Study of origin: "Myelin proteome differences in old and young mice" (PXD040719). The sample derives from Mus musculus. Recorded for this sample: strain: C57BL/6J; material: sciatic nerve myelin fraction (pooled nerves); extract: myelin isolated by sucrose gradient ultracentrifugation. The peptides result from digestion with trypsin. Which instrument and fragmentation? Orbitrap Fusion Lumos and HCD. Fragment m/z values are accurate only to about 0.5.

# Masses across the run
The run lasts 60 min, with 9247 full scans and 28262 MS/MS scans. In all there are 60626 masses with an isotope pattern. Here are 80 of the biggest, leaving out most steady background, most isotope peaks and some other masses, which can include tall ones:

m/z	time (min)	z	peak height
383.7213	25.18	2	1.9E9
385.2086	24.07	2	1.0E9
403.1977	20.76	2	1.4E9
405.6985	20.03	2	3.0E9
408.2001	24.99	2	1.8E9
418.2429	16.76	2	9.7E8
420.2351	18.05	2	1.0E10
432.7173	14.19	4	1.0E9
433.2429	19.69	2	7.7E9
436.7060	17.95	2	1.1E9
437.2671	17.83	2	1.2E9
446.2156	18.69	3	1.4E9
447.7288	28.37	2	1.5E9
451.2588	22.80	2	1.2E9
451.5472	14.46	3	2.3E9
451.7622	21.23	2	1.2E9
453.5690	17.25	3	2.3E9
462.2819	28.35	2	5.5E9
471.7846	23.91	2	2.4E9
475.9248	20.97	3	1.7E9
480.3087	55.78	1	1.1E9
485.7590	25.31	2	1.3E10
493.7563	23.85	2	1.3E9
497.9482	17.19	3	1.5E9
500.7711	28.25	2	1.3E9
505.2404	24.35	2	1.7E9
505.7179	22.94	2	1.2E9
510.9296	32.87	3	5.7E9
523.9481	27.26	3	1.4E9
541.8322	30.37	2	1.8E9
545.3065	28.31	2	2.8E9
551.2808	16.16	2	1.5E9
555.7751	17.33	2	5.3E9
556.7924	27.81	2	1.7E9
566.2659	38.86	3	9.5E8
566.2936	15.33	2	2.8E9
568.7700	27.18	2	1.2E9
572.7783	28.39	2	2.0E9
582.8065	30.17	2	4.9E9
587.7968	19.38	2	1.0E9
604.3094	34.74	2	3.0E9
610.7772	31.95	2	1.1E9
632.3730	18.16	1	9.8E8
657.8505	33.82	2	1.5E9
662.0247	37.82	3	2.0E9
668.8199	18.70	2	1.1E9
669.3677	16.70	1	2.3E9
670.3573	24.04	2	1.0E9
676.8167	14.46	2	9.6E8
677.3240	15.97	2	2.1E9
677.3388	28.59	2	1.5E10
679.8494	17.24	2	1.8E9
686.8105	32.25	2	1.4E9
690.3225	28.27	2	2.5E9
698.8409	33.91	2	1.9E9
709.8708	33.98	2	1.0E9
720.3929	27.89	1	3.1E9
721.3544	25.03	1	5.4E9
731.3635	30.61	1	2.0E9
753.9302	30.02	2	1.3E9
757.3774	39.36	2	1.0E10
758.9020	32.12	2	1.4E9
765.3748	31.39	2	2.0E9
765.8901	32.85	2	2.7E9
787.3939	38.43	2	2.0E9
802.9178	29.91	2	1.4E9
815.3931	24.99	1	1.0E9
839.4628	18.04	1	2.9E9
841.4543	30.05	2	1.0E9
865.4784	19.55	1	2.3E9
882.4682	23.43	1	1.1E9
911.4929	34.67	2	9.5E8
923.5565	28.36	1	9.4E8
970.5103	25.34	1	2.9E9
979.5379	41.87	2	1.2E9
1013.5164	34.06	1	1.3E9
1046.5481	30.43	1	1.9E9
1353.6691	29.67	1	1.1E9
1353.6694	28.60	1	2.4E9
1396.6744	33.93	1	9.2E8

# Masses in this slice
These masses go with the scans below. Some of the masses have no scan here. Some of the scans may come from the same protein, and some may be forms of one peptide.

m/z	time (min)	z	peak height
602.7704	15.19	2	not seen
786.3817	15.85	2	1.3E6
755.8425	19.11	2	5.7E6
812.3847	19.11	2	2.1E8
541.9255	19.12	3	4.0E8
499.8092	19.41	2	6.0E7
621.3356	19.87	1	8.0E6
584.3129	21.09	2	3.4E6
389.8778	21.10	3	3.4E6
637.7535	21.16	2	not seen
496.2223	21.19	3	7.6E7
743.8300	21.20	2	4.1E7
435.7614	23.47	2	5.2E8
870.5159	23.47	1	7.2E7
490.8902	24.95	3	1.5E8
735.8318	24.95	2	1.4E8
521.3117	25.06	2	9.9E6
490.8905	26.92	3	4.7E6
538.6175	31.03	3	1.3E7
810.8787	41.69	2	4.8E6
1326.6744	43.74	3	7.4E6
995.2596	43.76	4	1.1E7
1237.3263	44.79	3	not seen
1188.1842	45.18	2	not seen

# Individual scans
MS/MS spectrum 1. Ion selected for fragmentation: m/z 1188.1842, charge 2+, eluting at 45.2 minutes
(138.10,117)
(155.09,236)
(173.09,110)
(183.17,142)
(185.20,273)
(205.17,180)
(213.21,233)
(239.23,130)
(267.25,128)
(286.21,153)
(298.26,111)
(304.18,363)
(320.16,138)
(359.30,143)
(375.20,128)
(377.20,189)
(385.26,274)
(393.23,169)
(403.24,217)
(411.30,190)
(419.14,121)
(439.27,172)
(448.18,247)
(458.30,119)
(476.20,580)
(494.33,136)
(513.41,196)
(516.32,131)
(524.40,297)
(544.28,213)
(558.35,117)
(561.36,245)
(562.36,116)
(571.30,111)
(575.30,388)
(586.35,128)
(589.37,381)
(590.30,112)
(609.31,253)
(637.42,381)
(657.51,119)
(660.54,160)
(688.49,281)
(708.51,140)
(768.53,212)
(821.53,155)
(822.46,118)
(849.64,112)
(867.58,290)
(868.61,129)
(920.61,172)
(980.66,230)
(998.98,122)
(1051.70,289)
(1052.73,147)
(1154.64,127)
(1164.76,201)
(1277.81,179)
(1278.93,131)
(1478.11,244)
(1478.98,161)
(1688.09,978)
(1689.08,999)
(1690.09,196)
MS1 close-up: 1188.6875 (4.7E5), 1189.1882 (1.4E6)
Ranking:
  VIGDFGVPISILIMVLVDSFIK (confidence 0.99)
From: Band 3 anion transport protein (Slc4a1, P04919)
Peaks accounted for: 494.33: y4, 609.31: y5, 708.51: y6, 821.53: y7, 920.61: y8, 1051.70: y9, 1164.76: y10, 1277.81: y11, 1688.09: y15, 213.21: b2, 385.26: b4, 589.37: b6, 688.49: b7, 571.30: b6-18, 185.20: a2, 561.36: a6, 660.54: a7, 590.30: b6 M+1, 1052.73: y9 M+1, 1278.93: y11 M+1, 1689.08: y15 M+1

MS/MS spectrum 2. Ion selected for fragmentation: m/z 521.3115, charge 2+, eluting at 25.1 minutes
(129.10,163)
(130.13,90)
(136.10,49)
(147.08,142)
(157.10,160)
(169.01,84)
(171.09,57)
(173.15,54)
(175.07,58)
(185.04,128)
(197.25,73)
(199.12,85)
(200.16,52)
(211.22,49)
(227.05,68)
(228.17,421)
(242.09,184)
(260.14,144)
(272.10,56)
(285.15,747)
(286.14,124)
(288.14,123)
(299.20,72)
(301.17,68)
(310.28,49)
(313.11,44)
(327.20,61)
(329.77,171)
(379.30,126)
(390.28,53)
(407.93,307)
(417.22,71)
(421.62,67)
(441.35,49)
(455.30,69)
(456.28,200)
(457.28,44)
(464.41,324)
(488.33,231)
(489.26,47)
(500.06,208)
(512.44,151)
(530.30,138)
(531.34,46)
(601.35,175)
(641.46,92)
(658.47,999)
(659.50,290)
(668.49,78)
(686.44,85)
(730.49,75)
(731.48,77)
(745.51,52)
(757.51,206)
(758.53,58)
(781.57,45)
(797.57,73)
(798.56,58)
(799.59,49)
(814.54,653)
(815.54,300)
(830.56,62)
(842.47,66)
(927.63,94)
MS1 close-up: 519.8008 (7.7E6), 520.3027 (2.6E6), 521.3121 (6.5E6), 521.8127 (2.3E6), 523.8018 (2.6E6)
Ranking:
  (+43.01)-ALGVGLANRK (confidence 0.85)
From: Myelin P2 protein (Pmp2, P24526)
Peaks accounted for: 147.08: y1, 417.22: y3, 488.33: y4, 601.35: y5, 658.47: y6, 329.77: y6(2+), 757.51: y7, 379.30: y7(2+), 814.54: y8, 407.93: y8(2+), 927.63: y9, 464.41: y9(2+), 228.17: b2, 285.15: b3, 441.35: b5, 129.10: y1-18, 641.46: y6-17, 797.57: y8-17, 512.44: prec-18(2+), 489.26: y4 M+1, 659.50: y6 M+1, 758.53: y7 M+1, 815.54: y8 M+1

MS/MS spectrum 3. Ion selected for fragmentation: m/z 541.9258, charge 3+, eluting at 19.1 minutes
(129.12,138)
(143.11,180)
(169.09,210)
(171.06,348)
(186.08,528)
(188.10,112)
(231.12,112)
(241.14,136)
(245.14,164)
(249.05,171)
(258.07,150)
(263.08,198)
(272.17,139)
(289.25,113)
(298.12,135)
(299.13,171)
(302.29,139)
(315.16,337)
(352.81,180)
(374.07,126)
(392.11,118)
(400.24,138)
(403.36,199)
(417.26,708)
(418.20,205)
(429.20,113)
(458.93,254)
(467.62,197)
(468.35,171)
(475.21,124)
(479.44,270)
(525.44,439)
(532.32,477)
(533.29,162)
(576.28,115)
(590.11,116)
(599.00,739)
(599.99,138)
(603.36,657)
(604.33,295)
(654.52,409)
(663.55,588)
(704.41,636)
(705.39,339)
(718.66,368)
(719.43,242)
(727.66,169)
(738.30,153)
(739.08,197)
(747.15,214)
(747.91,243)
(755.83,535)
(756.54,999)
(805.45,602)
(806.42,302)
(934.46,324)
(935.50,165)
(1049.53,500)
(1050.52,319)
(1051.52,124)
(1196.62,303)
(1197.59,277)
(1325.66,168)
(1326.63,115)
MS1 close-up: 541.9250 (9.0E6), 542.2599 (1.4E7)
Ranking:
  LGQEFDETTADNRK (confidence 0.99)
From: Myelin P2 protein (Pmp2, P24526)
Peaks accounted for: 417.26: y3, 532.32: y4, 603.36: y5, 302.29: y5(2+), 704.41: y6, 352.81: y6(2+), 805.45: y7, 403.36: y7(2+), 934.46: y8, 467.62: y8(2+), 1049.53: y9, 525.44: y9(2+), 1196.62: y10, 599.00: y10(2+), 1325.66: y11, 663.55: y11(2+), 727.66: y12(2+), 755.83: y13(2+), 171.06: b2, 299.13: b3, 129.12: y1-18, 458.93: y8-18(2+), 143.11: a2, 400.24: y3-17 or a4, 418.20: y3 M+1, 533.29: y4 M+1, 705.39: y6 M+1, 806.42: y7 M+1, 935.50: y8 M+1, 1050.52: y9 M+1, 1197.59: y10 M+1, 1326.63: y11 M+1

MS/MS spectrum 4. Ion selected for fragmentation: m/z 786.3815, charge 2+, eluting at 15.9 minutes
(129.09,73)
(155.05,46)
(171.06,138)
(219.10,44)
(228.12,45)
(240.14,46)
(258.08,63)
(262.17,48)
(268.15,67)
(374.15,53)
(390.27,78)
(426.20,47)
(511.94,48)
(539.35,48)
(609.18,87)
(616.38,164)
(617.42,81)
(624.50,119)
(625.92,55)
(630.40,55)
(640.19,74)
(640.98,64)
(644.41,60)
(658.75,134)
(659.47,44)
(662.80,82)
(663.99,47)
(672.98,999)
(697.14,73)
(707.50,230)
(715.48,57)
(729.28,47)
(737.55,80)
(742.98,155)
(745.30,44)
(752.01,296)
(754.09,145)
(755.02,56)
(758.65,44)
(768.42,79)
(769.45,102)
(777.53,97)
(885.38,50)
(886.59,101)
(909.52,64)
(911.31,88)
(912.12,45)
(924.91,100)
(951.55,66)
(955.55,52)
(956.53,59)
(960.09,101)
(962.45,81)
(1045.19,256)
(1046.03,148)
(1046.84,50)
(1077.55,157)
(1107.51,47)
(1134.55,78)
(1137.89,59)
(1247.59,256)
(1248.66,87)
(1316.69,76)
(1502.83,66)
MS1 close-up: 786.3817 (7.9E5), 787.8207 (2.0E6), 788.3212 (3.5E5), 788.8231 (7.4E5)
Ranking:
  M(+15.99)VSQSHAVVPEGADK via the M+1 peak (confidence 0.80)
From: Macrophage mannose receptor 1 (Mrc1, Q61830), if the peptide is right
Peaks accounted for: 262.17: y2, 390.27: y4, 616.38: y6, 715.48: y7, 885.38: y9, 511.94: y10(2+), 662.80: y13(2+), 955.55: b9, 129.09: y1-18, 219.10: a2, 729.28: a7, 617.42: y6 M+1

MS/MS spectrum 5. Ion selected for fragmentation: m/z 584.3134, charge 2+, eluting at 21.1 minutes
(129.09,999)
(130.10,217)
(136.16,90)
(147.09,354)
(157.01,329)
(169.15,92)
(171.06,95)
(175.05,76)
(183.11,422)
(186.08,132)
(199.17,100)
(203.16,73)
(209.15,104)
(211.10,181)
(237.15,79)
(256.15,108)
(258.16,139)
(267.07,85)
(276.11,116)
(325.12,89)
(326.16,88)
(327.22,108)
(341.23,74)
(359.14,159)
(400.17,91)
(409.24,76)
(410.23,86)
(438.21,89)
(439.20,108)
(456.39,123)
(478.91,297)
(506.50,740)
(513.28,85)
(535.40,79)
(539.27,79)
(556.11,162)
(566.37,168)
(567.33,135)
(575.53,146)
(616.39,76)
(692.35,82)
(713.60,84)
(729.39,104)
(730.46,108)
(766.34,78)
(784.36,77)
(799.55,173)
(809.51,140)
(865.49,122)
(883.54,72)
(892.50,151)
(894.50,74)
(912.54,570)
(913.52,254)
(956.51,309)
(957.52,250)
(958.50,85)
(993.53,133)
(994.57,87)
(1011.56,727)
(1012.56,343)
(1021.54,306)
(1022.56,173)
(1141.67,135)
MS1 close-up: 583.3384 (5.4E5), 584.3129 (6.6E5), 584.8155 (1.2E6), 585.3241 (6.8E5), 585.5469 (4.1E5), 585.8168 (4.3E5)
Ranking:
  GVVCTRIYEK (confidence 0.99)
From: Myelin P2 protein (Pmp2, P24526)
Peaks accounted for: 147.09: y1, 276.11: y2, 439.20: y3, 809.51: y6, 912.54: y7, 1011.56: y8, 506.50: y8(2+), 556.11: y9(2+), 157.01: b2, 256.15: b3, 359.14: b4, 616.39: b6, 729.39: b7, 892.50: b8, 1021.54: b9, 258.16: y2-18, 535.40: y4-17, 894.50: y7-18, 341.23: b4-18, 129.09: a2, 993.53: y8-18 or a9, 575.53: prec-18(2+), 136.16: immonium Y, 913.52: y7 M+1, 1012.56: y8 M+1, 1022.56: b9 M+1

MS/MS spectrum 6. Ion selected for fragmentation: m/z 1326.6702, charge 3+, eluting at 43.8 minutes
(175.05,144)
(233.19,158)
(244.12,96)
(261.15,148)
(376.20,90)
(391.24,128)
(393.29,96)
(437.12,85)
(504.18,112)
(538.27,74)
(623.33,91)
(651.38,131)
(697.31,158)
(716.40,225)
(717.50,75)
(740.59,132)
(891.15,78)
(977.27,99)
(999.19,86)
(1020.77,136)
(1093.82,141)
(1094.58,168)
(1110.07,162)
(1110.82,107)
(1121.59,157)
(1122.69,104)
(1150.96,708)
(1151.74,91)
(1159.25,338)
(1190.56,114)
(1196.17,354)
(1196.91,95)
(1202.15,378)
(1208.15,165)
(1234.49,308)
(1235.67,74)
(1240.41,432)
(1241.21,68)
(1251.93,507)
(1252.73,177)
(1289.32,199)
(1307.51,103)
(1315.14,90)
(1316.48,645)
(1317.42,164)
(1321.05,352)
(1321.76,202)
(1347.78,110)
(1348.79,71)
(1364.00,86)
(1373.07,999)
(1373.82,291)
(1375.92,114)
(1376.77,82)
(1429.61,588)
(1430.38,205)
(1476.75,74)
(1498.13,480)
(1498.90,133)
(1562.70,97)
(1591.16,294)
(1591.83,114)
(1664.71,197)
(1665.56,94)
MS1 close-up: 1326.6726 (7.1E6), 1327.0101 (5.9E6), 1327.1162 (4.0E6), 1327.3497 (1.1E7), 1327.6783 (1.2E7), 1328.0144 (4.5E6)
Ranking:
  LFDQFFGEHLLESDLFSTATSLSPFYLRPPSFLR (confidence 0.99)
From: Alpha-crystallin B chain (Cryab, P23927)
Peaks accounted for: 175.05: y1, 716.40: y6, 740.59: y12(2+), 891.15: y15(2+), 977.27: y17(2+), 1020.77: y18(2+), 1094.58: y19(2+), 1150.96: y20(2+), 1208.15: y21(2+), 1251.93: y22(2+), 1316.48: y23(2+), 1373.07: y24(2+), 1429.61: y25(2+), 1498.13: y26(2+), 999.19: y26(3+), 1562.70: y27(2+), 1591.16: y28(2+), 1664.71: y29(2+), 1110.07: y29(3+), 1159.25: y30(3+), 1240.41: y32(3+), 1289.32: y33(3+), 261.15: b2, 376.20: b3, 504.18: b4, 651.38: b5, 1121.59: b9, 1234.49: b10, 1347.78: b11, 1476.75: b12, 233.19: a2, 623.33: a5, 1321.05: prec-18(3+), 717.50: y6 M+1, 1122.69: b9 M+1, 1235.67: b10 M+1, 1348.79: b11 M+1

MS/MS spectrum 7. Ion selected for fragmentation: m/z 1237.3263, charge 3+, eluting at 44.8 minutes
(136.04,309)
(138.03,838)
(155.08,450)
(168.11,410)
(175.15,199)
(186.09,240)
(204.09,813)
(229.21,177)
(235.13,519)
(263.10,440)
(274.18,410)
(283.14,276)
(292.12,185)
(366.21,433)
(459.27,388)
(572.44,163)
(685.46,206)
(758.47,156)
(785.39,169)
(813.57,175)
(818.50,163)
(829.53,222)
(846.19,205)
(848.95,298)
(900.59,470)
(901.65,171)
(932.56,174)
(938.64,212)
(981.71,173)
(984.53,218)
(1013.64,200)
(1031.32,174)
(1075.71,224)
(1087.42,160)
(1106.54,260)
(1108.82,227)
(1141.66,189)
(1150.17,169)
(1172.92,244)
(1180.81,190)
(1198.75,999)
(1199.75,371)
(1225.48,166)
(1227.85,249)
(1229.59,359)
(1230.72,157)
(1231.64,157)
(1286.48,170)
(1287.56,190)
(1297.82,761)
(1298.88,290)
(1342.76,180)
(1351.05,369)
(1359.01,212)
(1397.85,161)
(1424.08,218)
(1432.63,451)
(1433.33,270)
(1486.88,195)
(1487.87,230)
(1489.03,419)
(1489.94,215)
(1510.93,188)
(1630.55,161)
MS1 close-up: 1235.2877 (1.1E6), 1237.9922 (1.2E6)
Ranking:
  VYMGPGQLYQDLQNLLHDLNVVGQISQLIGNLR via the M+1 peak (confidence 0.90)
From: Rho guanine nucleotide exchange factor 10 (Arhgef10, Q8C033)
Peaks accounted for: 175.15: y1, 459.27: y4, 572.44: y5, 685.46: y6, 813.57: y7, 900.59: y8, 1013.64: y9, 1141.66: y10, 1198.75: y11, 1297.82: y12, 1510.93: y14, 938.64: y17(2+), 1108.82: y20(2+), 1172.92: y21(2+), 1229.59: y22(2+), 1351.05: y24(2+), 1432.63: y25(2+), 1489.03: y26(2+), 263.10: b2, 1180.81: y11-18, 829.53: b8-17, 235.13: a2, 366.21: a3, 818.50: a8, 136.04: immonium Y, 901.65: y8 M+1, 1199.75: y11 M+1, 1298.88: y12 M+1

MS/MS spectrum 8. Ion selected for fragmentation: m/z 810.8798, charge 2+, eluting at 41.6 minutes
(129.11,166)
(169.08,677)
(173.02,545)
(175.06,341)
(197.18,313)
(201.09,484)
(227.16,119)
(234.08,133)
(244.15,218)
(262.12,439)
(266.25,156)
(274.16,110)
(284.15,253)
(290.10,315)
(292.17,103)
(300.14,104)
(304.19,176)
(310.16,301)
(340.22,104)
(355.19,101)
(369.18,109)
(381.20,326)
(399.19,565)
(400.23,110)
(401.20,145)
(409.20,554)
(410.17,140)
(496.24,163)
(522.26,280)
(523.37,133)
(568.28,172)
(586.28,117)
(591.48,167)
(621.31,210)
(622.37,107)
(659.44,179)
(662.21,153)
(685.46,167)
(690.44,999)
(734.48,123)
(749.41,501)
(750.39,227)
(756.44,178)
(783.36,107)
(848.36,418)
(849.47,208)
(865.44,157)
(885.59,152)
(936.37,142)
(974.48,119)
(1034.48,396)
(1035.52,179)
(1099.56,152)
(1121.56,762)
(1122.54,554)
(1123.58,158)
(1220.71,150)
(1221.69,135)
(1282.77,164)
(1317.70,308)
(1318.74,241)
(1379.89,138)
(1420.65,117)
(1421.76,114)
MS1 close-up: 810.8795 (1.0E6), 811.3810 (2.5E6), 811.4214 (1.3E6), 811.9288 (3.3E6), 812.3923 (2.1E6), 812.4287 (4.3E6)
Ranking:
  SLCPVSWVSAWDDR (confidence 0.99)
From: Cytochrome c oxidase subunit 6B1 (Cox6b1, P56391)
Peaks accounted for: 175.06: y1, 290.10: y2, 662.21: y5, 749.41: y6, 848.36: y7, 1034.48: y8, 1121.56: y9, 1220.71: y10, 1317.70: y11, 659.44: y11(2+), 1420.65: y12, 201.09: b2, 304.19: b3, 401.20: b4, 173.02: a2, 750.39: y6 M+1, 849.47: y7 M+1, 1035.52: y8 M+1, 1122.54: y9 M+1, 1221.69: y10 M+1, 1318.74: y11 M+1, 1421.76: y12 M+1

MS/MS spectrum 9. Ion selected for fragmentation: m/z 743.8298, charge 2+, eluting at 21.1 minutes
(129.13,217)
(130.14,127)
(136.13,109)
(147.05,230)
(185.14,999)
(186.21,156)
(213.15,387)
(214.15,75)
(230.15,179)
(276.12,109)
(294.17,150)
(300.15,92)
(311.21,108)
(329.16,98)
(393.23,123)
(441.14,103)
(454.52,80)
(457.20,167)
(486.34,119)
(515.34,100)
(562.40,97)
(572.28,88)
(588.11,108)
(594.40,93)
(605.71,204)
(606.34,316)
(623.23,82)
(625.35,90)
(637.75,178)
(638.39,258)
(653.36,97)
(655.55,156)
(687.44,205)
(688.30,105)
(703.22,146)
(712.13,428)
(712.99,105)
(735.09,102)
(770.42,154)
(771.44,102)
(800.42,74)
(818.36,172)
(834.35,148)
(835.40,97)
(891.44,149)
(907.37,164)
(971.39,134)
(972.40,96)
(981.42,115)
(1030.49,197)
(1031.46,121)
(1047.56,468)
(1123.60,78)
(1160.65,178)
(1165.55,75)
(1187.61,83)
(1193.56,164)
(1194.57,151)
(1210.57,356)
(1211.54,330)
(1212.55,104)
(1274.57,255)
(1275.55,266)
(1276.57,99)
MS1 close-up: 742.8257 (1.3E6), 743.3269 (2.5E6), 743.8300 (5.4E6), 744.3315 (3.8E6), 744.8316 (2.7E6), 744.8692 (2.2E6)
Ranking:
  LVSSEHFDDYM(+15.99)K (confidence 0.99)
From: Myelin P2 protein (Pmp2, P24526)
Peaks accounted for: 147.05: y1, 294.17: y2, 457.20: y3, 572.28: y4, 834.35: y6, 971.39: y7, 486.34: y7(2+), 1187.61: y9, 594.40: y9(2+), 1274.57: y10, 637.75: y10(2+), 213.15: b2, 300.15: b3, 653.36: b6, 800.42: b7, 1030.49: b9, 1193.56: b10, 129.13: y1-18, 276.12: y2-18, 185.14: a2, 625.35: a6, 1165.55: a10, 687.44: y5 or y11(2+), 735.09: prec-18(2+), 136.13: immonium Y, 835.40: y6 M+1, 972.40: y7 M+1, 1031.46: b9 M+1, 1194.57: b10 M+1

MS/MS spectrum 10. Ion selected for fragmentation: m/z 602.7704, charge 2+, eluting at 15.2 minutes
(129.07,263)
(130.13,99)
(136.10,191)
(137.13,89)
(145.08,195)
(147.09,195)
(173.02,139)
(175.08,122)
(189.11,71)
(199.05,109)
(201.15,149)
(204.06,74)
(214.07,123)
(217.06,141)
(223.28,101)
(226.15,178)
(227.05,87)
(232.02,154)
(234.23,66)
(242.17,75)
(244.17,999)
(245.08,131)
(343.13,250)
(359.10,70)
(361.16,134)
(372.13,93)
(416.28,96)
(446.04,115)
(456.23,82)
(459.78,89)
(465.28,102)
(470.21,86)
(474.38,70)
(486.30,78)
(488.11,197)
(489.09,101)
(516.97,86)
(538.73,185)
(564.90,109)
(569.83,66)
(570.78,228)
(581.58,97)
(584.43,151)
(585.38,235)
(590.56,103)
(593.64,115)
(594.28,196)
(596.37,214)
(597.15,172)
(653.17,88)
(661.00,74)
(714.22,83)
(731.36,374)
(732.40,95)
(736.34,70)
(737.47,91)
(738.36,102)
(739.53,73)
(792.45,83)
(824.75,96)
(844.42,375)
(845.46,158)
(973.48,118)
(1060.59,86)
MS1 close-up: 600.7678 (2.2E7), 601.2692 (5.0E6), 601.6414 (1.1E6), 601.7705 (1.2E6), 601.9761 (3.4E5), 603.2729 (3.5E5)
Ranking:
  SGSELQDEDPK (confidence 0.99)
From: Rho guanine nucleotide exchange factor 10 (Arhgef10, Q8C033)
Peaks accounted for: 147.09: y1, 244.17: y2, 359.10: y3, 488.11: y4, 731.36: y6, 844.42: y7, 973.48: y8, 1060.59: y9, 145.08: b2, 232.02: b3, 361.16: b4, 474.38: b5, 129.07: y1-18, 226.15: y2-18, 470.21: y4-18, 214.07: b3-18, 343.13: b4-18, 456.23: b5-18, 204.06: a3, 593.64: prec-18(2+), 732.40: y6 M+1, 845.46: y7 M+1

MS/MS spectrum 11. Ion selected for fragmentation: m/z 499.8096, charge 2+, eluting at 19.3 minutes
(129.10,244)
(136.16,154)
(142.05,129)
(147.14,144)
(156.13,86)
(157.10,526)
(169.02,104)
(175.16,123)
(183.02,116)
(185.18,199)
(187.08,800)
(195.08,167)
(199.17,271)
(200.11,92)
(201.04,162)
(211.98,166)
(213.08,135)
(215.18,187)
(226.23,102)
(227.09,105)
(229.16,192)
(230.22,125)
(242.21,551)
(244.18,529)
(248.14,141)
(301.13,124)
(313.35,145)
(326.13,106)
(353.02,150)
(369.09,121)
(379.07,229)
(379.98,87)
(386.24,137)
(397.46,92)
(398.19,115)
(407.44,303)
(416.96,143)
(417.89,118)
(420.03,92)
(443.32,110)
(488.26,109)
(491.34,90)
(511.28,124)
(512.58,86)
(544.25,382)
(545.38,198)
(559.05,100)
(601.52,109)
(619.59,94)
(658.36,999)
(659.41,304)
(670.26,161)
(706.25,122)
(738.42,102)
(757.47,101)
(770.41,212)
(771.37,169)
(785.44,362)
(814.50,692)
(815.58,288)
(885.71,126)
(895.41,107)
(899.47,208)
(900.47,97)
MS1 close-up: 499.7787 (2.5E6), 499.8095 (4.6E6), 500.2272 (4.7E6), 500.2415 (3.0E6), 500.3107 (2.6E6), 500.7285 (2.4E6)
Compared with scan 2, this peptide measures about 43.00 Da lighter. The peaks in common include scan 2's y1, y4, y5, y6, y7 and y8. Moved by the same mass: scan 2's b2 to 185.18, b3 to 242.21, b5 to 398.19.
Ranking:
  ALGVGLANRK (confidence 0.99)
From: Myelin P2 protein (Pmp2, P24526)
Peaks accounted for: 147.14: y1, 488.26: y4, 601.52: y5, 658.36: y6, 757.47: y7, 814.50: y8, 185.18: b2, 242.21: b3, 398.19: b5, 511.28: b6, 129.10: y1-18, 157.10: a2, 313.35: a4, 659.41: y6 M+1, 815.58: y8 M+1

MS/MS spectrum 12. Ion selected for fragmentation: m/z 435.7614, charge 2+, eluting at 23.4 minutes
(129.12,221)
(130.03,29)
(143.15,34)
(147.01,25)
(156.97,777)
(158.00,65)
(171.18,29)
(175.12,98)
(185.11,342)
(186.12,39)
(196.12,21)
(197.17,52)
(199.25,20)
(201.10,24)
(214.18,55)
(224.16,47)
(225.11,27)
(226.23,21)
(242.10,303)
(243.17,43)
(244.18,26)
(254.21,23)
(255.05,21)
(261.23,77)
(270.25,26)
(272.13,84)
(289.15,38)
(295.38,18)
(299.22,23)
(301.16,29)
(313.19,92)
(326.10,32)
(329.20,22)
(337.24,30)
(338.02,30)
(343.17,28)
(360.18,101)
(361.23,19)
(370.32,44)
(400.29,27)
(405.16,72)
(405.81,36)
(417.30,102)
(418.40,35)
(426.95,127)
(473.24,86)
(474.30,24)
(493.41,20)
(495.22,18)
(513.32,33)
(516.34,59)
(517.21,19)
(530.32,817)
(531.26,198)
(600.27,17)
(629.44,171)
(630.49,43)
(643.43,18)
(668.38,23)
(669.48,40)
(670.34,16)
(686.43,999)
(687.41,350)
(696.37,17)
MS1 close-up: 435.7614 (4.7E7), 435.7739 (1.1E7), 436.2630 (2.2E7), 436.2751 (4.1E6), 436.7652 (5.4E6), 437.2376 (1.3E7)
Relative to scan 11, the neutral mass is about 128.10 Da lighter. Recurring here: that scan's b2 and b3. Moved by the same mass: that scan's y4 to 360.18 (y3 here), y5 to 473.24 (y4 here), y6 to 530.32 (y5 here), y7 to 629.44 (y6 here), y8 to 686.43 (y7 here).
Ranking:
  ALGVGLANR (confidence 0.99)
From: Myelin P2 protein (Pmp2, P24526)
Peaks accounted for: 175.12: y1, 289.15: y2, 360.18: y3, 473.24: y4, 530.32: y5, 629.44: y6, 686.43: y7, 185.11: b2, 242.10: b3, 696.37: b8, 272.13: y2-17, 343.17: y3-17, 513.32: y5-17, 224.16: b3-18, 214.18: a3, 313.19: a4, 156.97: a2 or y1-18, 426.95: prec-18(2+), 361.23: y3 M+1, 474.30: y4 M+1, 531.26: y5 M+1, 630.49: y6 M+1, 687.41: y7 M+1

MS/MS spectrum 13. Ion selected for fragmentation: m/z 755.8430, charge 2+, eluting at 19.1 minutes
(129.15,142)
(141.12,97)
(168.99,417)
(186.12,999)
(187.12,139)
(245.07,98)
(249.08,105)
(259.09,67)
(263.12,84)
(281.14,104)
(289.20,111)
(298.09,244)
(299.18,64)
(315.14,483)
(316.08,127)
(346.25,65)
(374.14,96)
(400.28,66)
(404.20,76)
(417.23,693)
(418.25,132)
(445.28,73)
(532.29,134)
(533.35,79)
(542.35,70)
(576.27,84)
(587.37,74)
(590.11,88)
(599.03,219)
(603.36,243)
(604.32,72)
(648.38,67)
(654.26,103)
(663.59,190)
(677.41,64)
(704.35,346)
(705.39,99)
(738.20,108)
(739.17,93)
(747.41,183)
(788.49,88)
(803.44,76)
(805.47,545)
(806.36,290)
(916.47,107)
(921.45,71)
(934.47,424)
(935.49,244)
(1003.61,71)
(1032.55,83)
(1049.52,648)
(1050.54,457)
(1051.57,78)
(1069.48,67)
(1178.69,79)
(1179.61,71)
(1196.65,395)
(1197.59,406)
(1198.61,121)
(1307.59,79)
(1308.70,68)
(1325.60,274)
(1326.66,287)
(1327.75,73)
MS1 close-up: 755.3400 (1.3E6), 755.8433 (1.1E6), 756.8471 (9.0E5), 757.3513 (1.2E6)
Against scan 3, this peptide measures about 113.08 Da lighter. The peaks in common include scan 3's y6, y7, y8, y9, y10, y10(2+), y11 and y11(2+). Moved by the same mass: scan 3's b3 to 186.12 (b2 here).
Ranking:
  GQEFDETTADNRK (confidence 0.99)
From: Myelin P2 protein (Pmp2, P24526)
Peaks accounted for: 417.23: y3, 532.29: y4, 603.36: y5, 704.35: y6, 805.47: y7, 934.47: y8, 1049.52: y9, 1196.65: y10, 599.03: y10(2+), 1325.60: y11, 663.59: y11(2+), 186.12: b2, 315.14: b3, 129.15: y1-18, 400.28: y3-17, 788.49: y7-17, 916.47: y8-18, 1032.55: y9-17, 1178.69: y10-18, 1307.59: y11-18, 654.26: y11-18(2+), 168.99: b2-17, 298.09: b3-17, 445.28: b4-17, 418.25: y3 M+1, 604.32: y5 M+1, 705.39: y6 M+1, 806.36: y7 M+1, 935.49: y8 M+1, 1050.54: y9 M+1, 1308.70: y11-18 M+1

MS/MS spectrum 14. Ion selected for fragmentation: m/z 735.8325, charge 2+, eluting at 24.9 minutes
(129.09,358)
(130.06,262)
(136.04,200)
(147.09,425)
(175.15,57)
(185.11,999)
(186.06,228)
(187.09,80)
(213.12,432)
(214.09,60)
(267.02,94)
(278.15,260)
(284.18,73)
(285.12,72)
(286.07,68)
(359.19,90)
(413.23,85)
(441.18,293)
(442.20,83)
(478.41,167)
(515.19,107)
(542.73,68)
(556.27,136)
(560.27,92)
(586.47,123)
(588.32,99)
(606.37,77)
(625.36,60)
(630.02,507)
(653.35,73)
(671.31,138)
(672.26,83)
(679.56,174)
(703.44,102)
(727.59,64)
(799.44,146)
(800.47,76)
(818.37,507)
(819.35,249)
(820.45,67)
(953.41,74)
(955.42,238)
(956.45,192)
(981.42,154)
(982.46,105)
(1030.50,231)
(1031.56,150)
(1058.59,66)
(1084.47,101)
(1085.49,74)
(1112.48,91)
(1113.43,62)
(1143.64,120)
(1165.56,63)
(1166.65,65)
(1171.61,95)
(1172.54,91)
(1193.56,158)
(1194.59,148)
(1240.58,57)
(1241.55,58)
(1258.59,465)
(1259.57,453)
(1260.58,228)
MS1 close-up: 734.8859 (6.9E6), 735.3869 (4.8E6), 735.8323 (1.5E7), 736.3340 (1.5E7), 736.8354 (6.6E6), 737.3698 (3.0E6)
Against scan 9, this peptide measures about 15.99 Da lighter. Recurring here: that scan's b2, b6, b9, b10 and y1. Moved by the same mass: scan 9's y2 to 278.15, y3 to 441.18, y4 to 556.27, y6 to 818.37, y7 to 955.42.
Ranking:
  LVSSEHFDDYMK (confidence 0.99)
From: Myelin P2 protein (Pmp2, P24526)
Peaks accounted for: 147.09: y1, 278.15: y2, 441.18: y3, 556.27: y4, 671.31: y5, 818.37: y6, 955.42: y7, 478.41: y7(2+), 1084.47: y8, 542.73: y8(2+), 1171.61: y9, 586.47: y9(2+), 1258.59: y10, 630.02: y10(2+), 679.56: y11(2+), 213.12: b2, 653.35: b6, 1030.50: b9, 1193.56: b10, 129.09: y1-18, 1240.58: y10-18, 1241.55: y10-17, 185.11: a2, 359.19: a4, 625.36: a6, 1165.56: a10, 136.04: immonium Y, 442.20: y3 M+1, 819.35: y6 M+1, 1031.56: b9 M+1, 1085.49: y8 M+1, 1194.59: b10 M+1, 1259.57: y10 M+1

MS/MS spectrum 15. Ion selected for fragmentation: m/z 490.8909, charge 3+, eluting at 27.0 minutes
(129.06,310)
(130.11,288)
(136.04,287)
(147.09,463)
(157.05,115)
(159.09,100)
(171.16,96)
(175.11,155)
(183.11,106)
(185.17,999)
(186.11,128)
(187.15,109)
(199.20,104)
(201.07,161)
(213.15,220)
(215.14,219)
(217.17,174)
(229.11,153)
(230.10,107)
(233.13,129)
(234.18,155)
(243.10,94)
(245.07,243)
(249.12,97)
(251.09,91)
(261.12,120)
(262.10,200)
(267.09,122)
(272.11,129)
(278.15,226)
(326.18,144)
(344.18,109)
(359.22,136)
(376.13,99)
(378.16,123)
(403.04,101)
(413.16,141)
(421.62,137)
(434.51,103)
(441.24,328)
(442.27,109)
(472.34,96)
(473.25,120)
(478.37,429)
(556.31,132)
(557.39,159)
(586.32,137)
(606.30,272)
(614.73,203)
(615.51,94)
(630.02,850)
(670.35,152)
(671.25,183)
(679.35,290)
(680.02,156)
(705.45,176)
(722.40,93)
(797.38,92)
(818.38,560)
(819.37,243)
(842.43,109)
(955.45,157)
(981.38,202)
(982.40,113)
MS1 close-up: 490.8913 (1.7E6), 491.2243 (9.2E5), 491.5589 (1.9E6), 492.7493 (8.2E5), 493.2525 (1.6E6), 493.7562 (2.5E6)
Same neutral mass as scan 14, in a different charge state, but 2 min later. Shared peaks include scan 14's y4, y5, y6, y7, y7(2+), y9(2+), y10(2+) and y11(2+).
Ranking:
  LVSSEHFDDYMK (confidence 0.99)
From: Myelin P2 protein (Pmp2, P24526)
Peaks accounted for: 147.09: y1, 278.15: y2, 441.24: y3, 556.31: y4, 671.25: y5, 818.38: y6, 955.45: y7, 478.37: y7(2+), 586.32: y9(2+), 630.02: y10(2+), 679.35: y11(2+), 213.15: b2, 129.06: y1-18, 261.12: y2-17, 185.17: a2, 359.22: a4, 136.04: immonium Y, 442.27: y3 M+1, 819.37: y6 M+1

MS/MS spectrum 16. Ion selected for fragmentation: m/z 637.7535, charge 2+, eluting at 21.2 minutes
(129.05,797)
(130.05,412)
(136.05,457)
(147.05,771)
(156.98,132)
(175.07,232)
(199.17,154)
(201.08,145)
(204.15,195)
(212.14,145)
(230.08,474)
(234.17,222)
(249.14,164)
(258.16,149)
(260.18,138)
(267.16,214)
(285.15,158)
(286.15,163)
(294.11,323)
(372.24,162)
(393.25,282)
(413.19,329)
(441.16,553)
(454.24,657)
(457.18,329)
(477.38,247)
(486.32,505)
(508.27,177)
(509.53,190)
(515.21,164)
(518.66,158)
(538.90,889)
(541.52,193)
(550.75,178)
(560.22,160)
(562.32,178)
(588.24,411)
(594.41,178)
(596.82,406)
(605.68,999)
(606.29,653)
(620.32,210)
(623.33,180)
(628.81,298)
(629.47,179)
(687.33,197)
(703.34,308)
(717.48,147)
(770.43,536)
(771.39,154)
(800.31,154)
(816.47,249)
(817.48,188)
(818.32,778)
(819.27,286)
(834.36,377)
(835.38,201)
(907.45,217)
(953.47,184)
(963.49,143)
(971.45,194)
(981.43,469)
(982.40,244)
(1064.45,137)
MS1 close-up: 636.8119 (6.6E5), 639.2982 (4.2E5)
Relative to scan 9, the neutral mass is about 212.15 Da lighter. Recurring here: that scan's y2, y3, y6, y7, y7(2+) and y9(2+). Shifted by that mass: that scan's b6 to 441.16 (b4 here), b7 to 588.24 (b5 here), b9 to 818.32 (b7 here), b10 to 981.43 (b8 here).
Ranking:
  SSEHFDDYM(+15.99)K (confidence 0.99)
From: Myelin P2 protein (Pmp2, P24526)
Peaks accounted for: 294.11: y2, 457.18: y3, 687.33: y5, 834.36: y6, 971.45: y7, 486.32: y7(2+), 550.75: y8(2+), 594.41: y9(2+), 175.07: b2, 441.16: b4, 588.24: b5, 703.34: b6, 818.32: b7, 981.43: b8, 129.05: y1-18, 156.98: b2-18, 286.15: b3-18, 800.31: b7-18, 413.19: a4, 560.22: a5, 147.05: a2 or y1, 628.81: prec-18(2+), 136.05: immonium Y, 819.27: b7 M+1, 835.38: y6 M+1, 982.40: b8 M+1

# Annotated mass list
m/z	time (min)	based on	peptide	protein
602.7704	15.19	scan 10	SGSELQDEDPK	Arhgef10
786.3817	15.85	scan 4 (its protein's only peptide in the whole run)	M(+15.99)VSQSHAVVPEGADK via the M+1 peak (uncertain)	Mrc1, if the peptide is right (rests on one peptide)
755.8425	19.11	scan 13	GQEFDETTADNRK	Pmp2
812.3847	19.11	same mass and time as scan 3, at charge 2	LGQEFDETTADNRK	Pmp2
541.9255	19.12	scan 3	LGQEFDETTADNRK	Pmp2
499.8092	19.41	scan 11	ALGVGLANRK	Pmp2
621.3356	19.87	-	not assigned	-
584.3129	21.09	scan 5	GVVCTRIYEK	Pmp2
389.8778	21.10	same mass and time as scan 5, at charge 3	GVVCTRIYEK	Pmp2
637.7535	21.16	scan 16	SSEHFDDYM(+15.99)K	Pmp2
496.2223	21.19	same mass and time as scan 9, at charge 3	LVSSEHFDDYM(+15.99)K	Pmp2
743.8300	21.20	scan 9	LVSSEHFDDYM(+15.99)K	Pmp2
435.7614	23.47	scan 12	ALGVGLANR	Pmp2
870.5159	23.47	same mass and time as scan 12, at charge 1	ALGVGLANR	Pmp2
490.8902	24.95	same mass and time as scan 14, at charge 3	LVSSEHFDDYMK	Pmp2
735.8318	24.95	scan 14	LVSSEHFDDYMK	Pmp2
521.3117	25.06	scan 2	(+43.01)-ALGVGLANRK	Pmp2
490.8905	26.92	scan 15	LVSSEHFDDYMK	Pmp2
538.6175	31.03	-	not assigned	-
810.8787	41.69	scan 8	SLCPVSWVSAWDDR	Cox6b1
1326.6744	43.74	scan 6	LFDQFFGEHLLESDLFSTATSLSPFYLRPPSFLR	Cryab
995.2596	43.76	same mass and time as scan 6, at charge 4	LFDQFFGEHLLESDLFSTATSLSPFYLRPPSFLR	Cryab
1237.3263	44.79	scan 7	VYMGPGQLYQDLQNLLHDLNVVGQISQLIGNLR via the M+1 peak	Arhgef10
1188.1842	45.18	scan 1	VIGDFGVPISILIMVLVDSFIK	Slc4a1

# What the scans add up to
- Scans 2, 3, 5, 9, 11, 12, 13, 14, 15 and 16: 7 peptides of Myelin P2 protein (Pmp2, P24526). These scans cover residues 11-32, 67-80 and 122-131 of its 132 residues.
- Scans 7 and 10: 2 peptides of Rho guanine nucleotide exchange factor 10 (Arhgef10, Q8C033). These scans cover residues 718-750 and 1210-1220 of its 1345 residues.